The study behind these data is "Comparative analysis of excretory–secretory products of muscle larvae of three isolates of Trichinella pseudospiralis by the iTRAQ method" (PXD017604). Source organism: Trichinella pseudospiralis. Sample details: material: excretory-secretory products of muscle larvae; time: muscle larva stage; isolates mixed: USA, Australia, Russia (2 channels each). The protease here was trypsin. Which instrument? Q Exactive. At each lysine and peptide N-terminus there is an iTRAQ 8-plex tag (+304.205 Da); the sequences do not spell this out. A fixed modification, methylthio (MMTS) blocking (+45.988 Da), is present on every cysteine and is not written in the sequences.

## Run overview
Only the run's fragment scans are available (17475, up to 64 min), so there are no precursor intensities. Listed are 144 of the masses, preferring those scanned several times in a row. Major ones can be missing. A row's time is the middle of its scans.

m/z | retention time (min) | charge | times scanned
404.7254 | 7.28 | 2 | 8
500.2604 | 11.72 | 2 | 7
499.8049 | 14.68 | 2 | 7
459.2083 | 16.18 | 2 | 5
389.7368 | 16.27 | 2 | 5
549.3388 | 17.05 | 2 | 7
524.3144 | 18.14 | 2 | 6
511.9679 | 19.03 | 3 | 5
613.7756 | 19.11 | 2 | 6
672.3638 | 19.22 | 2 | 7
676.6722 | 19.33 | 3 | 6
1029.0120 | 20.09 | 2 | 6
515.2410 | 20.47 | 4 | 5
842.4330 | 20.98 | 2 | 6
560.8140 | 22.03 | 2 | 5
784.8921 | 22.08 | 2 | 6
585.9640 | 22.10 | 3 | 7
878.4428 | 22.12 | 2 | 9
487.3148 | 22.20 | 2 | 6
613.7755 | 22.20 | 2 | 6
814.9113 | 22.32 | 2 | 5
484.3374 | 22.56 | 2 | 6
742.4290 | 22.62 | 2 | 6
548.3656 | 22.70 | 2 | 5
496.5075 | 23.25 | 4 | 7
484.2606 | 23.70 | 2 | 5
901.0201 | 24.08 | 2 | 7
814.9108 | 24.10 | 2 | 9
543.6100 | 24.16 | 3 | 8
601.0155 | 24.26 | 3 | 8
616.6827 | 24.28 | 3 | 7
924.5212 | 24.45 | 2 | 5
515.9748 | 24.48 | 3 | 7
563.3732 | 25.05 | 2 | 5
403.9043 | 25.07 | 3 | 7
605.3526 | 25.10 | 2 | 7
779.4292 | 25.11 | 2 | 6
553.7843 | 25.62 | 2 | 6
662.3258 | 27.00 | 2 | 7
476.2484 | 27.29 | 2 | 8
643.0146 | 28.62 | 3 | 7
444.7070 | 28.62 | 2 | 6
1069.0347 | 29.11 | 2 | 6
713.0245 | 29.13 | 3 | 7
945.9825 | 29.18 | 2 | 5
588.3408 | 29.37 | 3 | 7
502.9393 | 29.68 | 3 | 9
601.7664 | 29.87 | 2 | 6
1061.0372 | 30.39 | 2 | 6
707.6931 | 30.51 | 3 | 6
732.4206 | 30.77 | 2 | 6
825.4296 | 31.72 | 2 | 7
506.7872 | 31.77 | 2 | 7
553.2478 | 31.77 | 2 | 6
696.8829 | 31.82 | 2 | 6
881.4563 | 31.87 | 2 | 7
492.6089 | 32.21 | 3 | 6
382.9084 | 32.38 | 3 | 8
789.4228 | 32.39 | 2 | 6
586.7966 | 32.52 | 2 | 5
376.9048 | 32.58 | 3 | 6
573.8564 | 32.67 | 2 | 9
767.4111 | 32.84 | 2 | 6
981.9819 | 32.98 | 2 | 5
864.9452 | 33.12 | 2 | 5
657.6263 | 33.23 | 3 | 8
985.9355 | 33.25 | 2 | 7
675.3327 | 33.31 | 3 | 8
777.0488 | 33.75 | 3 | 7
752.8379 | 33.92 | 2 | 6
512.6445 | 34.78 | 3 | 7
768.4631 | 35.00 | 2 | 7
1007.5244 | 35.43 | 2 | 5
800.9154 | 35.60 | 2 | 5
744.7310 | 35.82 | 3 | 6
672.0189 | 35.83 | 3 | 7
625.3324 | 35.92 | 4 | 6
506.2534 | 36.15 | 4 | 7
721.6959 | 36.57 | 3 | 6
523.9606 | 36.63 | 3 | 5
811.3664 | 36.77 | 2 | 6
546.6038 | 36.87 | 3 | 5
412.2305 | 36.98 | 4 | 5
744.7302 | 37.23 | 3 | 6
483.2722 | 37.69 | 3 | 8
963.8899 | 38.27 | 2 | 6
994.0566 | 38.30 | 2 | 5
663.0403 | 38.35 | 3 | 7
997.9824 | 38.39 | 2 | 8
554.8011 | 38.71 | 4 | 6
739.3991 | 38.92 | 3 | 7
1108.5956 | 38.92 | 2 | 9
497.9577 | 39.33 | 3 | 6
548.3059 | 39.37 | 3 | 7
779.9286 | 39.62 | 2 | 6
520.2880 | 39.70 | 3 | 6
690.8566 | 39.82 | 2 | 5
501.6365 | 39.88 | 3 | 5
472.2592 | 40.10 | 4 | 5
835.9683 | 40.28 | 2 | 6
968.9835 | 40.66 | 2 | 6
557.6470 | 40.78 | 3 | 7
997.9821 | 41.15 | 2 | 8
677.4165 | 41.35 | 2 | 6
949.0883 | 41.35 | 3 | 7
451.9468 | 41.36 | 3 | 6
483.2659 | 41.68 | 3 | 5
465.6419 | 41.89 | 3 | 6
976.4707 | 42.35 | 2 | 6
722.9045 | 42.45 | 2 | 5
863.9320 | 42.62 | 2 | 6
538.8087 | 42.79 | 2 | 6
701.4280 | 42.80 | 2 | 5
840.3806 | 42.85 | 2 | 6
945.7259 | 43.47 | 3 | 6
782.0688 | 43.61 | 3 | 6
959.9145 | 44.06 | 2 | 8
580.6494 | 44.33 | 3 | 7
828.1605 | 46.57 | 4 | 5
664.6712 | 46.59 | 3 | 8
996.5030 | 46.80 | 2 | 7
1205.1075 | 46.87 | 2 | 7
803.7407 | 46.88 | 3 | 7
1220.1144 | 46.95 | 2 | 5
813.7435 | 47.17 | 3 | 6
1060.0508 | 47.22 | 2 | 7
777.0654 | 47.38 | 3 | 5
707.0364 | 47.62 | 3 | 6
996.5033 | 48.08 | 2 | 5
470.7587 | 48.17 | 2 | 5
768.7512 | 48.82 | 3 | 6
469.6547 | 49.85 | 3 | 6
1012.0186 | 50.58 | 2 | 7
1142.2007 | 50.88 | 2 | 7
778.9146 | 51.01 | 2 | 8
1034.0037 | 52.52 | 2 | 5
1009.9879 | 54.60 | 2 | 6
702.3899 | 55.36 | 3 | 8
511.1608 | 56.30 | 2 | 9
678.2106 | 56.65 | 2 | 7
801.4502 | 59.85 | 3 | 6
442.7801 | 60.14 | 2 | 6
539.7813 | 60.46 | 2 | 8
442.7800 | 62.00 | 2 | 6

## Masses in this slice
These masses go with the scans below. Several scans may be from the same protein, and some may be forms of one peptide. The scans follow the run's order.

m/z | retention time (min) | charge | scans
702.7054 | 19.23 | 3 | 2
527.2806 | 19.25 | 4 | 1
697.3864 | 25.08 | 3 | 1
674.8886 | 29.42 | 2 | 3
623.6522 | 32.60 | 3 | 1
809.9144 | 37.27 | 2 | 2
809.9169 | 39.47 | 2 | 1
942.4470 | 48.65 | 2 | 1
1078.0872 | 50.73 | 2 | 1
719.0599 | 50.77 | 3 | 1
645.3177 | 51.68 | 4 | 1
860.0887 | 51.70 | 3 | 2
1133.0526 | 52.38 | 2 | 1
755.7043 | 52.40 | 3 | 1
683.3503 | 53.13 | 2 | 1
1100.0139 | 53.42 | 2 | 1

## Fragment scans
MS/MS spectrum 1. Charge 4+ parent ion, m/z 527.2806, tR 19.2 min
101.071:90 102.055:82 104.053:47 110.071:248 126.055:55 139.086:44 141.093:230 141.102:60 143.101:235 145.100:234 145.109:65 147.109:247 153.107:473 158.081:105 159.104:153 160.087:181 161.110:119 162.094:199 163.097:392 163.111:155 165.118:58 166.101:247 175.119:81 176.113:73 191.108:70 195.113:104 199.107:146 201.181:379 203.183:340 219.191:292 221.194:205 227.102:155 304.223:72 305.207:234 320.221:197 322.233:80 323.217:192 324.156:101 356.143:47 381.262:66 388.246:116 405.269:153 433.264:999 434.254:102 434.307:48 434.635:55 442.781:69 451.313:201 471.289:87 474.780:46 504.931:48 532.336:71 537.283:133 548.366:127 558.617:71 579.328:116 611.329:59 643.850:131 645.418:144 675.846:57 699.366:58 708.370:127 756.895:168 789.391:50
Top hit: QPPEEGSEM(+15.99)RPPK
How sure: secure, 99%
Protein: Uncharacterized protein (T4D_11995, A0A0V1FY95)
Peak annotations: 451.313 -> y1 | 548.366 -> y2 | 645.418 -> y3 | 323.217 -> y3^2+ | 474.780 -> y5^2+ | 611.329 -> y8^2+ | 675.846 -> y9^2+ | 558.617 -> y12^3+ | 433.264 -> b1 | 442.781 -> y5-64^2+ | 579.328 -> y8-64^2+ | 643.850 -> y9-64^2+ | 405.269 -> a1 | 356.143 -> int. PEE | 101.071 -> imm(Q) | 102.055 -> imm(E) | 104.053 -> imm(M)

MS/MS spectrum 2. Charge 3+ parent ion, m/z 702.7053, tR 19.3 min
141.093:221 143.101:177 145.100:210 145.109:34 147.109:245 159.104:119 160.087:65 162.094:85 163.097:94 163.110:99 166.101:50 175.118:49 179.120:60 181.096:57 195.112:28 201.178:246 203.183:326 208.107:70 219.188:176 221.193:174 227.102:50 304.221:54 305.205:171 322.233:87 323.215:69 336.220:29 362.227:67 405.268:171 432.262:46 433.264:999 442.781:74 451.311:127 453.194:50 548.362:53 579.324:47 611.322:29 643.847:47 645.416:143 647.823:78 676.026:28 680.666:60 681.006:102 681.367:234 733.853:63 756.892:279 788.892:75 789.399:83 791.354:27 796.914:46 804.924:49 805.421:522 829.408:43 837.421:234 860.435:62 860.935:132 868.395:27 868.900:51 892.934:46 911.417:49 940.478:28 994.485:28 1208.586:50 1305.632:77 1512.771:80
Same neutral mass as scan 1, in a different charge state and at about the same time. Recurring here: that scan's b1, y1, y2, y3, y3^2+ and y8^2+.
Top hit: QPPEEGSEM(+15.99)RPPK
How sure: secure, 99%
Protein: Uncharacterized protein (T4D_11995, A0A0V1FY95)
Peak annotations: 451.311 -> y1 | 548.362 -> y2 | 645.416 -> y3 | 323.215 -> y3^2+ | 611.322 -> y8^2+ | 788.892 -> y11^2+ | 837.421 -> y12^2+ | 433.264 -> b1 | 579.324 -> y8-64^2+ | 1512.771 -> y11-64 | 756.892 -> y11-64^2+ | 805.421 -> y12-64^2+ | 405.268 -> a1 | 681.367 -> precursor-64^3+ | 453.194 -> int. PPEE | 789.399 -> y11^2+ isotope

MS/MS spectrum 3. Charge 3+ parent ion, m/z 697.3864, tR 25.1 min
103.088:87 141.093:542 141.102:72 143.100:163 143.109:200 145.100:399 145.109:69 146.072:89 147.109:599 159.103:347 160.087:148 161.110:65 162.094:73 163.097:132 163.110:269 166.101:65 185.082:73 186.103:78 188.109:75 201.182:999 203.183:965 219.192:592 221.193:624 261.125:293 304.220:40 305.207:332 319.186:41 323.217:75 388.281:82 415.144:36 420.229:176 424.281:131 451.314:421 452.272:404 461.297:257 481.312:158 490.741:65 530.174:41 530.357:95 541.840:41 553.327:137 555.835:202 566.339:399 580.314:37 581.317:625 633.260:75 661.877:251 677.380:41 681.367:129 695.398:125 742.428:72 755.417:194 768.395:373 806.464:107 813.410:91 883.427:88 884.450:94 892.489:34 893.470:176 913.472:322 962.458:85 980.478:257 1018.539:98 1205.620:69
Top hit: FEPKPN(+0.98)SN(+0.98)DK
How sure: secure, 99%
Protein: Chymotrypsin-like elastase family member 1 (CELA1, A0A0V1KF50)
Peak annotations: 451.314 -> y1 | 566.339 -> y2 | 681.367 -> y3 | 768.395 -> y4 | 883.427 -> y5 | 980.478 -> y6 | 490.741 -> y6^2+ | 755.417 -> y8^2+ | 452.272 -> b1 | 581.317 -> b2 | 555.835 -> b4^2+ | 661.877 -> b6^2+ | 962.458 -> y6-18 | 424.281 -> a1 | 553.327 -> a2 | 415.144 -> int. PN(+0.98)SN(+0.98) | 742.428 -> int. PKPN(+0.98)

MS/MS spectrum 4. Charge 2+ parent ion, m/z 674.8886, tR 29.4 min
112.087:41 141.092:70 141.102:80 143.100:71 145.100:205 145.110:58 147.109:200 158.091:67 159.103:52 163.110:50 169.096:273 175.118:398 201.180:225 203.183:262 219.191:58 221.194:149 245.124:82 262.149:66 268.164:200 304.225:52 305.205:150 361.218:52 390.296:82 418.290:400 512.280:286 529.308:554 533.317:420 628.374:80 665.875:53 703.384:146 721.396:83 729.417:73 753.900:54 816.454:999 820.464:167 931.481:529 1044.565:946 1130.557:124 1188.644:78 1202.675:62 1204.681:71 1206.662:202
Top hit: IDSTVPAVSR
How sure: secure, 99%
Protein: Chymotrypsin-like elastase family member 1 (CELA1, A0A0V1KF50)
Peak annotations: 175.118 -> y1 | 262.149 -> y2 | 361.218 -> y3 | 529.308 -> y5 | 628.374 -> y6 | 729.417 -> y7 | 816.454 -> y8 | 931.481 -> y9 | 418.290 -> b1 | 533.317 -> b2 | 721.396 -> b4 | 820.464 -> b5 | 158.091 -> y1-17 | 245.124 -> y2-17 | 512.280 -> y5-17 | 703.384 -> b4-18 | 390.296 -> a1 | 665.875 -> precursor-18^2+ | 141.102 -> int. PA-28 | 169.096 -> int. PA | 268.164 -> int. VPA | 112.087 -> imm(R-17)

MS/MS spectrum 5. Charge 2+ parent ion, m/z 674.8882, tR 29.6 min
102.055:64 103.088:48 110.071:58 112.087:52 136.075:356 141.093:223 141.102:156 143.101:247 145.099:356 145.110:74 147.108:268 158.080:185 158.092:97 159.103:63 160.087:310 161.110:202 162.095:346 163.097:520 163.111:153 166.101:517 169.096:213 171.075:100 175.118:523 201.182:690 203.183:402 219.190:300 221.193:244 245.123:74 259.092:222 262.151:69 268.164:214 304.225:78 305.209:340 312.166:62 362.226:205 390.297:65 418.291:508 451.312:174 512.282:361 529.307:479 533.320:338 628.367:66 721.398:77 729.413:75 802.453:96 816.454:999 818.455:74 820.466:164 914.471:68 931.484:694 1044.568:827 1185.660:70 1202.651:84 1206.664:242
The same precursor as scan 4 and at about the same time. The peaks in common include scan 4's b5, y1, y2, y5, y6, y7, y8 and y9.
Top hit: IDSTVPAVSR
How sure: secure, 99%
Protein: Chymotrypsin-like elastase family member 1 (CELA1, A0A0V1KF50)
Peak annotations: 175.118 -> y1 | 262.151 -> y2 | 529.307 -> y5 | 628.367 -> y6 | 729.413 -> y7 | 816.454 -> y8 | 931.484 -> y9 | 418.291 -> b1 | 533.320 -> b2 | 721.398 -> b4 | 820.466 -> b5 | 158.092 -> y1-17 | 245.123 -> y2-17 | 512.282 -> y5-17 | 914.471 -> y9-17 | 802.453 -> b5-18 | 390.297 -> a1 | 268.164 -> int. VPA | 112.087 -> imm(R-17) | 305.209 -> tag ion

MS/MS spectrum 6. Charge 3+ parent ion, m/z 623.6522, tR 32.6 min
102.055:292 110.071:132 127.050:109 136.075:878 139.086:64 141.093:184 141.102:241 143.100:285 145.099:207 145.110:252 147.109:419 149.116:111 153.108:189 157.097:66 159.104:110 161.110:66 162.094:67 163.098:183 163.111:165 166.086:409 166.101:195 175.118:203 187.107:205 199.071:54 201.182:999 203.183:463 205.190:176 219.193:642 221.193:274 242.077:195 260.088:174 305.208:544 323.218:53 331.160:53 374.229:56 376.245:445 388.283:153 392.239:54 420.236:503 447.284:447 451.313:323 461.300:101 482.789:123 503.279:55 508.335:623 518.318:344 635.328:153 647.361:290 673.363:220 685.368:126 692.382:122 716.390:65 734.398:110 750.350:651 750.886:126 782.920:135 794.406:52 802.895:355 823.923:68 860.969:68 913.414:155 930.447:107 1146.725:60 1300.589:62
Top hit: N(+0.98)TNDYKGSDVF
How sure: secure, 99%
Protein: Chymotrypsin-like elastase family member 1 (CELA1, A0A0V1KF50)
Peak annotations: 166.086 -> y1 | 420.236 -> b1 | 635.328 -> b3 | 750.350 -> b4 | 913.414 -> b5 | 673.363 -> b6^2+ | 802.895 -> b9^2+ | 503.279 -> b2-18 | 392.239 -> a1 | 242.077 -> int. GSD-18 | 260.088 -> int. GSD | 692.382 -> int. KGSD | 136.075 -> imm(Y) | 305.208 -> tag ion

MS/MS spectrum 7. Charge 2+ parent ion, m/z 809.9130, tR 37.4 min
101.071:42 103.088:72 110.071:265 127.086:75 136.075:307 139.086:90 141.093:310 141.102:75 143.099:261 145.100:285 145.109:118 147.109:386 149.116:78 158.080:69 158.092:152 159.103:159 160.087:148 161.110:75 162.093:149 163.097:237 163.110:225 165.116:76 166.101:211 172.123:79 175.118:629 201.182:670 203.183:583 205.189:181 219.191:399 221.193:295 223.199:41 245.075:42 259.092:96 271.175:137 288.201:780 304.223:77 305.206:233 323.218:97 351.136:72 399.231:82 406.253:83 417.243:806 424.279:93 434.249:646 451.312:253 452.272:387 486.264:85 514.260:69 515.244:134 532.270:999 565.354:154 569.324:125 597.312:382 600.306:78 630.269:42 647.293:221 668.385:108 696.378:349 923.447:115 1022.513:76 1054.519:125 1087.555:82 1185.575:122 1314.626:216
Top hit: EYVIYN(+0.98)N(+0.98)EIR
How sure: secure, 99%
Protein: Chymotrypsin-like elastase family member 1 (CELA1, A0A0V1KF50)
Peak annotations: 175.118 -> y1 | 288.201 -> y2 | 417.243 -> y3 | 532.270 -> y4 | 647.293 -> y5 | 923.447 -> y7 | 1022.513 -> y8 | 1185.575 -> y9 | 434.249 -> b1 | 597.312 -> b2 | 696.378 -> b3 | 1087.555 -> b6 | 158.092 -> y1-17 | 271.175 -> y2-17 | 399.231 -> y3-18 | 514.260 -> y4-18 | 515.244 -> y4-17 | 630.269 -> y5-17 | 1314.626 -> b8-17 | 406.253 -> a1 | 569.324 -> a2 | 668.385 -> a3 | 245.075 -> int. N(+0.98)E | 136.075 -> imm(Y)

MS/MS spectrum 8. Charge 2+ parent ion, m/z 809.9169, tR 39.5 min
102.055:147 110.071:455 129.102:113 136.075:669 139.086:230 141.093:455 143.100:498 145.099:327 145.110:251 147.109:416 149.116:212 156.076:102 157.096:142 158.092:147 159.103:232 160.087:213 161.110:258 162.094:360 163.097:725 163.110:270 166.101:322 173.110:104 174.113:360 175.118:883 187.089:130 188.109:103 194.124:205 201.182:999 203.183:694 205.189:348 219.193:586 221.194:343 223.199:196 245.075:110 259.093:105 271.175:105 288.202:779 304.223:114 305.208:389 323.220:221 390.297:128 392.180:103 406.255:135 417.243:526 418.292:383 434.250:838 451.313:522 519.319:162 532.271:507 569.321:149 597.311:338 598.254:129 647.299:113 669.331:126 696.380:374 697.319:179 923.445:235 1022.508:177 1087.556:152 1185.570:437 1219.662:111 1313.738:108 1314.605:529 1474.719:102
Same precursor as scan 7, but 2 min later. Shared peaks include that scan's y1, y2, y3, y4, y5, y7, y8 and y9.
Top hit: EYVIYN(+0.98)N(+0.98)EIR
How sure: secure, 99%
Protein: Chymotrypsin-like elastase family member 1 (CELA1, A0A0V1KF50)
Peak annotations: 175.118 -> y1 | 288.202 -> y2 | 417.243 -> y3 | 532.271 -> y4 | 647.299 -> y5 | 923.445 -> y7 | 1022.508 -> y8 | 1185.570 -> y9 | 434.250 -> b1 | 597.311 -> b2 | 696.380 -> b3 | 1087.556 -> b6 | 158.092 -> y1-17 | 271.175 -> y2-17 | 1314.605 -> b8-17 | 406.255 -> a1 | 569.321 -> a2 | 392.180 -> int. IYN(+0.98) | 102.055 -> imm(E) | 136.075 -> imm(Y)

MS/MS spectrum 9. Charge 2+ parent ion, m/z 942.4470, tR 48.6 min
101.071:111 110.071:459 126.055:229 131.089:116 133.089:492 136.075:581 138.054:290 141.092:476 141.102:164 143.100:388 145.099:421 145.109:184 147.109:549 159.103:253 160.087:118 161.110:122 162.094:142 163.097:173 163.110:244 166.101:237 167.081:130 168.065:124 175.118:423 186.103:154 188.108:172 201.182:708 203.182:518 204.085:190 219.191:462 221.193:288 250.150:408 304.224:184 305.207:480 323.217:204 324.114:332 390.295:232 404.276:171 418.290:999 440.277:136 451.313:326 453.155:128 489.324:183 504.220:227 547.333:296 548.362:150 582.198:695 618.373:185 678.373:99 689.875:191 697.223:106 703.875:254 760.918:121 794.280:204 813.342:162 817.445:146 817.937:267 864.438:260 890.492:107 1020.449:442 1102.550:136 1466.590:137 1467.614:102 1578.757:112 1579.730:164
Top hit: IAEMN(+0.98)ILPN(+0.98)EECR
How sure: secure, 98%
Protein: Chymotrypsin-like elastase family member 1 (CELA1, A0A0V1KF50)
Peak annotations: 175.118 -> y1 | 324.114 -> y2 | 453.155 -> y3 | 582.198 -> y4 | 697.223 -> y5 | 794.280 -> y6 | 1020.449 -> y8 | 1466.590 -> y12 | 418.290 -> b1 | 618.373 -> b3 | 864.438 -> b5 | 390.295 -> a1

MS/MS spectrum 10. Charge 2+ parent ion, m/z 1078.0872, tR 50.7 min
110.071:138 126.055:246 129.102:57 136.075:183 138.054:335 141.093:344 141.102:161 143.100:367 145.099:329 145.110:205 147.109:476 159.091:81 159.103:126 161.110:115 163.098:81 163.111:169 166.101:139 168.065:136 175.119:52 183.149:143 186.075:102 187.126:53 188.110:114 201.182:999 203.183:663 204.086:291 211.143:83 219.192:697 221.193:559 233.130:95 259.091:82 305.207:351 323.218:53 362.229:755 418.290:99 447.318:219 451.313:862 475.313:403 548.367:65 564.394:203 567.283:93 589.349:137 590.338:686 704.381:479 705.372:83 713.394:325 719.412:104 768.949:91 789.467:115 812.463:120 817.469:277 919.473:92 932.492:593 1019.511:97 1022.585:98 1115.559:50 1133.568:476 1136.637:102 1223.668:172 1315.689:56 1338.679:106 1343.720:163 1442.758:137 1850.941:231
Top hit: GIN(+0.98)NLDSGGPLVCLK
How sure: favoured, 70%
Other contenders: GINN(+0.98)LDSGGPLVCLK - outside chance, 25%
The site of the modification is ambiguous.
Protein: Chymotrypsinogen B (Ctrb1, A0A0V1DVQ0)
Peak annotations, taking the likeliest candidate: 451.313 -> y1 | 564.394 -> y2 | 713.394 -> y3 | 812.463 -> y4 | 1022.585 -> y6 | 1136.637 -> y8 | 1223.668 -> y9 | 1338.679 -> y10 | 362.229 -> b1 | 475.313 -> b2 | 590.338 -> b3 | 704.381 -> b4 | 817.469 -> b5 | 932.492 -> b6 | 1019.511 -> b7 | 1133.568 -> b9 | 1343.720 -> b11 | 1442.758 -> b12 | 1115.559 -> b9-18 | 447.318 -> a2 | 789.467 -> a5 | 183.149 -> int. PL-28 | 211.143 -> int. PL | 305.207 -> tag ion

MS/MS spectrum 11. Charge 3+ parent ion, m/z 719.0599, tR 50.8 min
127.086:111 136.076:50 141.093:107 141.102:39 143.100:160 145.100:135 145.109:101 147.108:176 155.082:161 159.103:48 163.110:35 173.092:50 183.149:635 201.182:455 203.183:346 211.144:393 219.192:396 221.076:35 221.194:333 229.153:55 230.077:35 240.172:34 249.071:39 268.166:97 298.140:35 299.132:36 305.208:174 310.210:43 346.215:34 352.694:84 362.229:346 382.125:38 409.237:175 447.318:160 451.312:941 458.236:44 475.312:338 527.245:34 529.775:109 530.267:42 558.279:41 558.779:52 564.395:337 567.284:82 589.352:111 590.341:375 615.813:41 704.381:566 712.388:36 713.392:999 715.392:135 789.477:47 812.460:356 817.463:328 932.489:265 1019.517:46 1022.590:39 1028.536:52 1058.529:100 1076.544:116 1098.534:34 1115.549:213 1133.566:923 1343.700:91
Top hit: GIN(+0.98)NLDSGGPLVCLK
How sure: favoured, 75%
Other contenders: GINN(+0.98)LDSGGPLVCLK - outside chance, 20%
The site of the modification is ambiguous.
Protein: Chymotrypsinogen B (Ctrb1, A0A0V1DVQ0)
Peak annotations, taking the likeliest candidate: 451.312 -> y1 | 564.395 -> y2 | 713.392 -> y3 | 812.460 -> y4 | 1022.590 -> y6 | 362.229 -> b1 | 475.312 -> b2 | 590.341 -> b3 | 704.381 -> b4 | 817.463 -> b5 | 932.489 -> b6 | 1019.517 -> b7 | 1076.544 -> b8 | 1133.566 -> b9 | 1343.700 -> b11 | 1058.529 -> b8-18 | 1115.549 -> b9-18 | 447.318 -> a2 | 127.086 -> int. GP-28 | 155.082 -> int. GP | 183.149 -> int. PL-28 | 211.144 -> int. PL | 221.076 -> int. VC-28 | 230.077 -> int. N(+0.98)N | 249.071 -> int. VC | 299.132 -> int. SGGP | 310.210 -> int. PLV | 305.208 -> tag ion

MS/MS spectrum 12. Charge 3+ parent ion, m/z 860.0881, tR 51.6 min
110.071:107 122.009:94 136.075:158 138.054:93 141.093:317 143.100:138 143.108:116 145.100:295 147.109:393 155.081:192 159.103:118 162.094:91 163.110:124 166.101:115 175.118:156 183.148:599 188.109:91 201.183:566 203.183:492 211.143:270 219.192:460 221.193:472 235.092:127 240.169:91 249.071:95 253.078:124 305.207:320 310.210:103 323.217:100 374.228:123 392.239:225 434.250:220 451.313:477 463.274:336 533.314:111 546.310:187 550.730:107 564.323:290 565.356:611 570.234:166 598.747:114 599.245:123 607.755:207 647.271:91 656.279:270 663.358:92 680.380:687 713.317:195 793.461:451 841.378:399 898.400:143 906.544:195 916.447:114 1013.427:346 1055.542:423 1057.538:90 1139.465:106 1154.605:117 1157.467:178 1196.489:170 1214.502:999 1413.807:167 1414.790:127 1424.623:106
Top hit: SATCQGDSGGPLVCLIN(+0.98)NK
How sure: secure, 98%
Protein: Chymotrypsin-like elastase family member 1 (CELA1, A0A0V1KF50)
Peak annotations: 451.313 -> y1 | 565.356 -> y2 | 680.380 -> y3 | 793.461 -> y4 | 906.544 -> y5 | 1055.542 -> y6 | 1154.605 -> y7 | 392.239 -> b1 | 463.274 -> b2 | 564.323 -> b3 | 713.317 -> b4 | 841.378 -> b5 | 898.400 -> b6 | 1013.427 -> b7 | 1157.467 -> b9 | 1214.502 -> b10 | 1424.623 -> b12 | 663.358 -> y3-17 | 546.310 -> b3-18 | 1139.465 -> b9-18 | 1196.489 -> b10-18 | 155.081 -> int. GP | 183.148 -> int. PL-28 | 211.143 -> int. PL | 249.071 -> int. VC | 310.210 -> int. PLV | 305.207 -> tag ion

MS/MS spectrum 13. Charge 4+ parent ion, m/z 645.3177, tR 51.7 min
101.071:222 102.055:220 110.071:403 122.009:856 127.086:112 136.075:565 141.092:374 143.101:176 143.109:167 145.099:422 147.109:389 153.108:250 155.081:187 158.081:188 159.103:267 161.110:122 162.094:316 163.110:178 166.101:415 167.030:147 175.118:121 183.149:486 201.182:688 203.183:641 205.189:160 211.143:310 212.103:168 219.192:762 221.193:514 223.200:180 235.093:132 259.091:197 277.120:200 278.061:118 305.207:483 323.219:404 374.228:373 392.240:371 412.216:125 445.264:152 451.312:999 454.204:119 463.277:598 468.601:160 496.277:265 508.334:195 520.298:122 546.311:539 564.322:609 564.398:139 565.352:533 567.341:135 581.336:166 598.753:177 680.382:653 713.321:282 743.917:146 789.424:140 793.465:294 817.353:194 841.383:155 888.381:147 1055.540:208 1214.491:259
The same neutral mass as scan 12, at another charge and at about the same time. Shared peaks include that scan's b4, b5, b10, y1, y2, y3, y4 and y6.
Top hit: SATCQGDSGGPLVCLIN(+0.98)NK
How sure: secure, 98%
Protein: Chymotrypsin-like elastase family member 1 (CELA1, A0A0V1KF50)
Peak annotations: 451.312 -> y1 | 565.352 -> y2 | 680.382 -> y3 | 793.465 -> y4 | 1055.540 -> y6 | 392.240 -> b1 | 463.277 -> b2 | 564.322 -> b3 | 713.321 -> b4 | 841.383 -> b5 | 1214.491 -> b10 | 445.264 -> b2-18 | 546.311 -> b3-18 | 212.103 -> int. GGP | 101.071 -> imm(Q) | 305.207 -> tag ion

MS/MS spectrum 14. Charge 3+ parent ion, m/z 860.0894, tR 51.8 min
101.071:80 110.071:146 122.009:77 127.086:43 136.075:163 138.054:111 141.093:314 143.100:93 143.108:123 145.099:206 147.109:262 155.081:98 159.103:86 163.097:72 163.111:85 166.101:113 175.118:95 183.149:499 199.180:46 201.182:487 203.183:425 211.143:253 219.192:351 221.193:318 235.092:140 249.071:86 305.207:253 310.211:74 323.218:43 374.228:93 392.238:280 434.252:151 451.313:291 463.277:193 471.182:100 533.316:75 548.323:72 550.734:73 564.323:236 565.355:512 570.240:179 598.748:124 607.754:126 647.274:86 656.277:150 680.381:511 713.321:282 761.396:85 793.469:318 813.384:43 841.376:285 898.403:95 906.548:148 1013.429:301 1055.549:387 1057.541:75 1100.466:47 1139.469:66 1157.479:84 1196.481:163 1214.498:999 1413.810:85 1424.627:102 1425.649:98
Same precursor as scan 12 and at about the same time. Shared peaks include that scan's b10, b12, y1, y2, y3, y4, y5 and y6.
Top hit: SATCQGDSGGPLVCLIN(+0.98)NK
How sure: secure, 99%
Protein: Chymotrypsin-like elastase family member 1 (CELA1, A0A0V1KF50)
Peak annotations: 451.313 -> y1 | 565.355 -> y2 | 680.381 -> y3 | 793.469 -> y4 | 906.548 -> y5 | 1055.549 -> y6 | 392.238 -> b1 | 463.277 -> b2 | 564.323 -> b3 | 713.321 -> b4 | 841.376 -> b5 | 898.403 -> b6 | 1013.429 -> b7 | 1100.466 -> b8 | 1157.479 -> b9 | 1214.498 -> b10 | 1424.627 -> b12 | 548.323 -> y2-17 | 1139.469 -> b9-18 | 1196.481 -> b10-18 | 813.384 -> a5 | 127.086 -> int. GP-28 | 155.081 -> int. GP | 183.149 -> int. PL-28 | 211.143 -> int. PL | 249.071 -> int. VC | 310.211 -> int. PLV | 101.071 -> imm(Q)

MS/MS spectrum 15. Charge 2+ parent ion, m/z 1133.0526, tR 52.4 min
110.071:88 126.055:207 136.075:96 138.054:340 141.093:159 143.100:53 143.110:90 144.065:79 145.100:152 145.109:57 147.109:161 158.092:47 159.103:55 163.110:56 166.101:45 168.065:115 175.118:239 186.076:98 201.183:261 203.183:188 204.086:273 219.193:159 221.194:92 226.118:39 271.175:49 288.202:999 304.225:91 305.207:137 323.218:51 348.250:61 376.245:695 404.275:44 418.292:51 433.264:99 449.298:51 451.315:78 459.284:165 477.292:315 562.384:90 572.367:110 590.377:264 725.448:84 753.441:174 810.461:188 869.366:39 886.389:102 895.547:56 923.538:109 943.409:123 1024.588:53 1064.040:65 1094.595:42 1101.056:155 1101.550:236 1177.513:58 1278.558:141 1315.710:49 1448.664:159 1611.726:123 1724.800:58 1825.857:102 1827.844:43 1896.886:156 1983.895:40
Top hit: ATLYGITSFGPPM(+15.99)CGDLR
How sure: secure, 98%
Protein: Chymotrypsin-like elastase family member 1 (CELA1, A0A0V1KF50)
Peak annotations: 175.118 -> y1 | 288.202 -> y2 | 376.245 -> b1 | 477.292 -> b2 | 590.377 -> b3 | 753.441 -> b4 | 810.461 -> b5 | 923.538 -> b6 | 1024.588 -> b7 | 1315.710 -> b10 | 158.092 -> y1-17 | 271.175 -> y2-17 | 943.409 -> y9-64 | 1278.558 -> y12-64 | 1448.664 -> y14-64 | 1611.726 -> y15-64 | 1724.800 -> y16-64 | 886.389 -> y16-17^2+ | 1825.857 -> y17-64 | 459.284 -> b2-18 | 572.367 -> b3-18 | 348.250 -> a1 | 449.298 -> a2 | 562.384 -> a3 | 725.448 -> a4 | 895.547 -> a6 | 136.075 -> imm(Y)

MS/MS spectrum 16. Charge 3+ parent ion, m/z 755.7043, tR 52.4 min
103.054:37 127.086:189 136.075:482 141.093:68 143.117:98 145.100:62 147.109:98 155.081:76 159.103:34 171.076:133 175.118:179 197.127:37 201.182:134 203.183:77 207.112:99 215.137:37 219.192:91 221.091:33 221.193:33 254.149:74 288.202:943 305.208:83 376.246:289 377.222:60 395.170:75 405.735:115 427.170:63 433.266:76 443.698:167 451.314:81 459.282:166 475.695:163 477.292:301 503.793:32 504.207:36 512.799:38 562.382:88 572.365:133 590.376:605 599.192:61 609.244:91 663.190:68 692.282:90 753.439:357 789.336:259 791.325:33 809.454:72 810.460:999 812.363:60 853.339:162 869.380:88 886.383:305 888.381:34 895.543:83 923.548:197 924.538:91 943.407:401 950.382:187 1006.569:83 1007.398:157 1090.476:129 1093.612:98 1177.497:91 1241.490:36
Same neutral mass as scan 15, at another charge and at about the same time. The peaks in common include that scan's b1, b2, b3, b4, b5, b6, y1 and y2.
Top hit: ATLYGITSFGPPM(+15.99)CGDLR
How sure: secure, 99%
Protein: Chymotrypsin-like elastase family member 1 (CELA1, A0A0V1KF50)
Peak annotations: 175.118 -> y1 | 288.202 -> y2 | 609.244 -> y5 | 853.339 -> y7 | 427.170 -> y7^2+ | 950.382 -> y8 | 475.695 -> y8^2+ | 1007.398 -> y9 | 504.207 -> y9^2+ | 1241.490 -> y11 | 376.246 -> b1 | 477.292 -> b2 | 590.376 -> b3 | 753.439 -> b4 | 810.460 -> b5 | 923.548 -> b6 | 692.282 -> y6-64 | 789.336 -> y7-64 | 395.170 -> y7-64^2+ | 443.698 -> y8-64^2+ | 943.407 -> y9-64 | 1090.476 -> y10-64 | 1177.497 -> y11-64 | 886.383 -> y16-17^2+ | 459.282 -> b2-18 | 572.365 -> b3-18 | 1006.569 -> b7-18 | 1093.612 -> b8-18 | 562.382 -> a3 | 895.543 -> a6 | 127.086 -> int. GP-28 | 155.081 -> int. GP | 197.127 -> int. TL-18 | 215.137 -> int. TL | 221.091 -> int. YG | 663.190 -> int. PPM(+15.99)CGD | 136.075 -> imm(Y) | 305.208 -> tag ion

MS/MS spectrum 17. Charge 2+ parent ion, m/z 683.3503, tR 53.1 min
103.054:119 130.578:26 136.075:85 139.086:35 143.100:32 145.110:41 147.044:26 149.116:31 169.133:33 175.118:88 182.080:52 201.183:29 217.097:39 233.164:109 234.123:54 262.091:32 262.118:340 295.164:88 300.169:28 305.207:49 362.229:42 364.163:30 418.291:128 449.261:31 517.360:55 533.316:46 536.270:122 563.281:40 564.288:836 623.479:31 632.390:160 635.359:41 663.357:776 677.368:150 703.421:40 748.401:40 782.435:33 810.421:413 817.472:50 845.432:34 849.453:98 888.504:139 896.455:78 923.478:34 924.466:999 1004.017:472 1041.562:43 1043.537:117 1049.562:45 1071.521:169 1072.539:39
Top hit: GSDVFNFIY
How sure: secure, 99%
Protein: Chymotrypsin-like elastase family member 1 (CELA1, A0A0V1KF50)
Peak annotations: 182.080 -> y1 | 295.164 -> y2 | 362.229 -> b1 | 449.261 -> b2 | 564.288 -> b3 | 663.357 -> b4 | 810.421 -> b5 | 924.466 -> b6 | 1071.521 -> b7 | 635.359 -> a4 | 1043.537 -> a7 | 234.123 -> int. FN-28 | 262.118 -> int. FN | 136.075 -> imm(Y)

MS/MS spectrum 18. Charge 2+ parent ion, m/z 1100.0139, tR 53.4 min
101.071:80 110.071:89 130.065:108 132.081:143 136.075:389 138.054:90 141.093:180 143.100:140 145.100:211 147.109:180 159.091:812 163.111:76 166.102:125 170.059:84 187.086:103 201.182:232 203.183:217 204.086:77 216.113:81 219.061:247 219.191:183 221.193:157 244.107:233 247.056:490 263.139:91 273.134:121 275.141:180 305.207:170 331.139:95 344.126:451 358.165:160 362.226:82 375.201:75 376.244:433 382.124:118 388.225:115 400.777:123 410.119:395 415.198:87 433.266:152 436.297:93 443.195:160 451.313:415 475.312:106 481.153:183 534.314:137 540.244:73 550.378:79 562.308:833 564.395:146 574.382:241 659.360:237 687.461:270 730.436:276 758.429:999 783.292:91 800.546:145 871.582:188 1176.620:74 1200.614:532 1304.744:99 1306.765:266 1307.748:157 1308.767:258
Top hit: AGEPVPMDVPCYASGWGL
How sure: favoured, 70%
Other contenders: something else - outside chance, 30%
Protein: Chymotrypsin-like elastase family member 1 (CELA1, A0A0V1KF50), if the peptide is right
Peak annotations: 375.201 -> y3 | 376.244 -> b1 | 433.266 -> b2 | 562.308 -> b3 | 659.360 -> b4 | 758.429 -> b5 | 1200.614 -> b9 | 534.314 -> a3 | 730.436 -> a5 | 331.139 -> int. SGW | 344.126 -> int. PMD | 410.119 -> int. PCY | 443.195 -> int. VPMD | 481.153 -> int. PCYA | 540.244 -> int. PVPMD | 136.075 -> imm(Y) | 159.091 -> imm(W)

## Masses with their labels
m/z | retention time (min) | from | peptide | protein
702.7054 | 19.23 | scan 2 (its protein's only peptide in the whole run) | QPPEEGSEM(+15.99)RPPK | Uncharacterized protein (A0A0V1FY95) (rests on one peptide)
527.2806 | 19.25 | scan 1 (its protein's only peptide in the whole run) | QPPEEGSEM(+15.99)RPPK | Uncharacterized protein (A0A0V1FY95) (rests on one peptide)
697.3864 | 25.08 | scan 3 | FEPKPN(+0.98)SN(+0.98)DK | CELA1
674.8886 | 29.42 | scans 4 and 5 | IDSTVPAVSR | CELA1
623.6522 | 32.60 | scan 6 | N(+0.98)TNDYKGSDVF | CELA1
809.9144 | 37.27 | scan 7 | EYVIYN(+0.98)N(+0.98)EIR | CELA1
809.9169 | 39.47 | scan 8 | EYVIYN(+0.98)N(+0.98)EIR | CELA1
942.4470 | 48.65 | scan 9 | IAEMN(+0.98)ILPN(+0.98)EECR | CELA1
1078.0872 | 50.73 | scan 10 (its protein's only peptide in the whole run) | GIN(+0.98)NLDSGGPLVCLK (site uncertain) | Ctrb1 (rests on one peptide)
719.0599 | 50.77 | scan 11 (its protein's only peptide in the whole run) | GIN(+0.98)NLDSGGPLVCLK (site uncertain) | Ctrb1 (rests on one peptide)
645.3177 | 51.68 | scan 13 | SATCQGDSGGPLVCLIN(+0.98)NK | CELA1
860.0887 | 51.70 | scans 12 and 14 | SATCQGDSGGPLVCLIN(+0.98)NK | CELA1
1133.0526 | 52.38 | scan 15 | ATLYGITSFGPPM(+15.99)CGDLR | CELA1
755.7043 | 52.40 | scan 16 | ATLYGITSFGPPM(+15.99)CGDLR | CELA1
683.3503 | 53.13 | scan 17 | GSDVFNFIY | CELA1
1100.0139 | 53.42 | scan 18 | AGEPVPMDVPCYASGWGL (uncertain) | CELA1, if the peptide is right

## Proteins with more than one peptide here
- Scans 3, 4, 5, 6, 7, 8, 9, 12, 13, 14, 15, 16 and 17: 8 peptides of Chymotrypsin-like elastase family member 1 (CELA1, A0A0V1KF50). These scans cover residues 599-608, 645-657, 675-711, 733-752 and 786-800 of its 889 residues. Scan 18 may belong here too.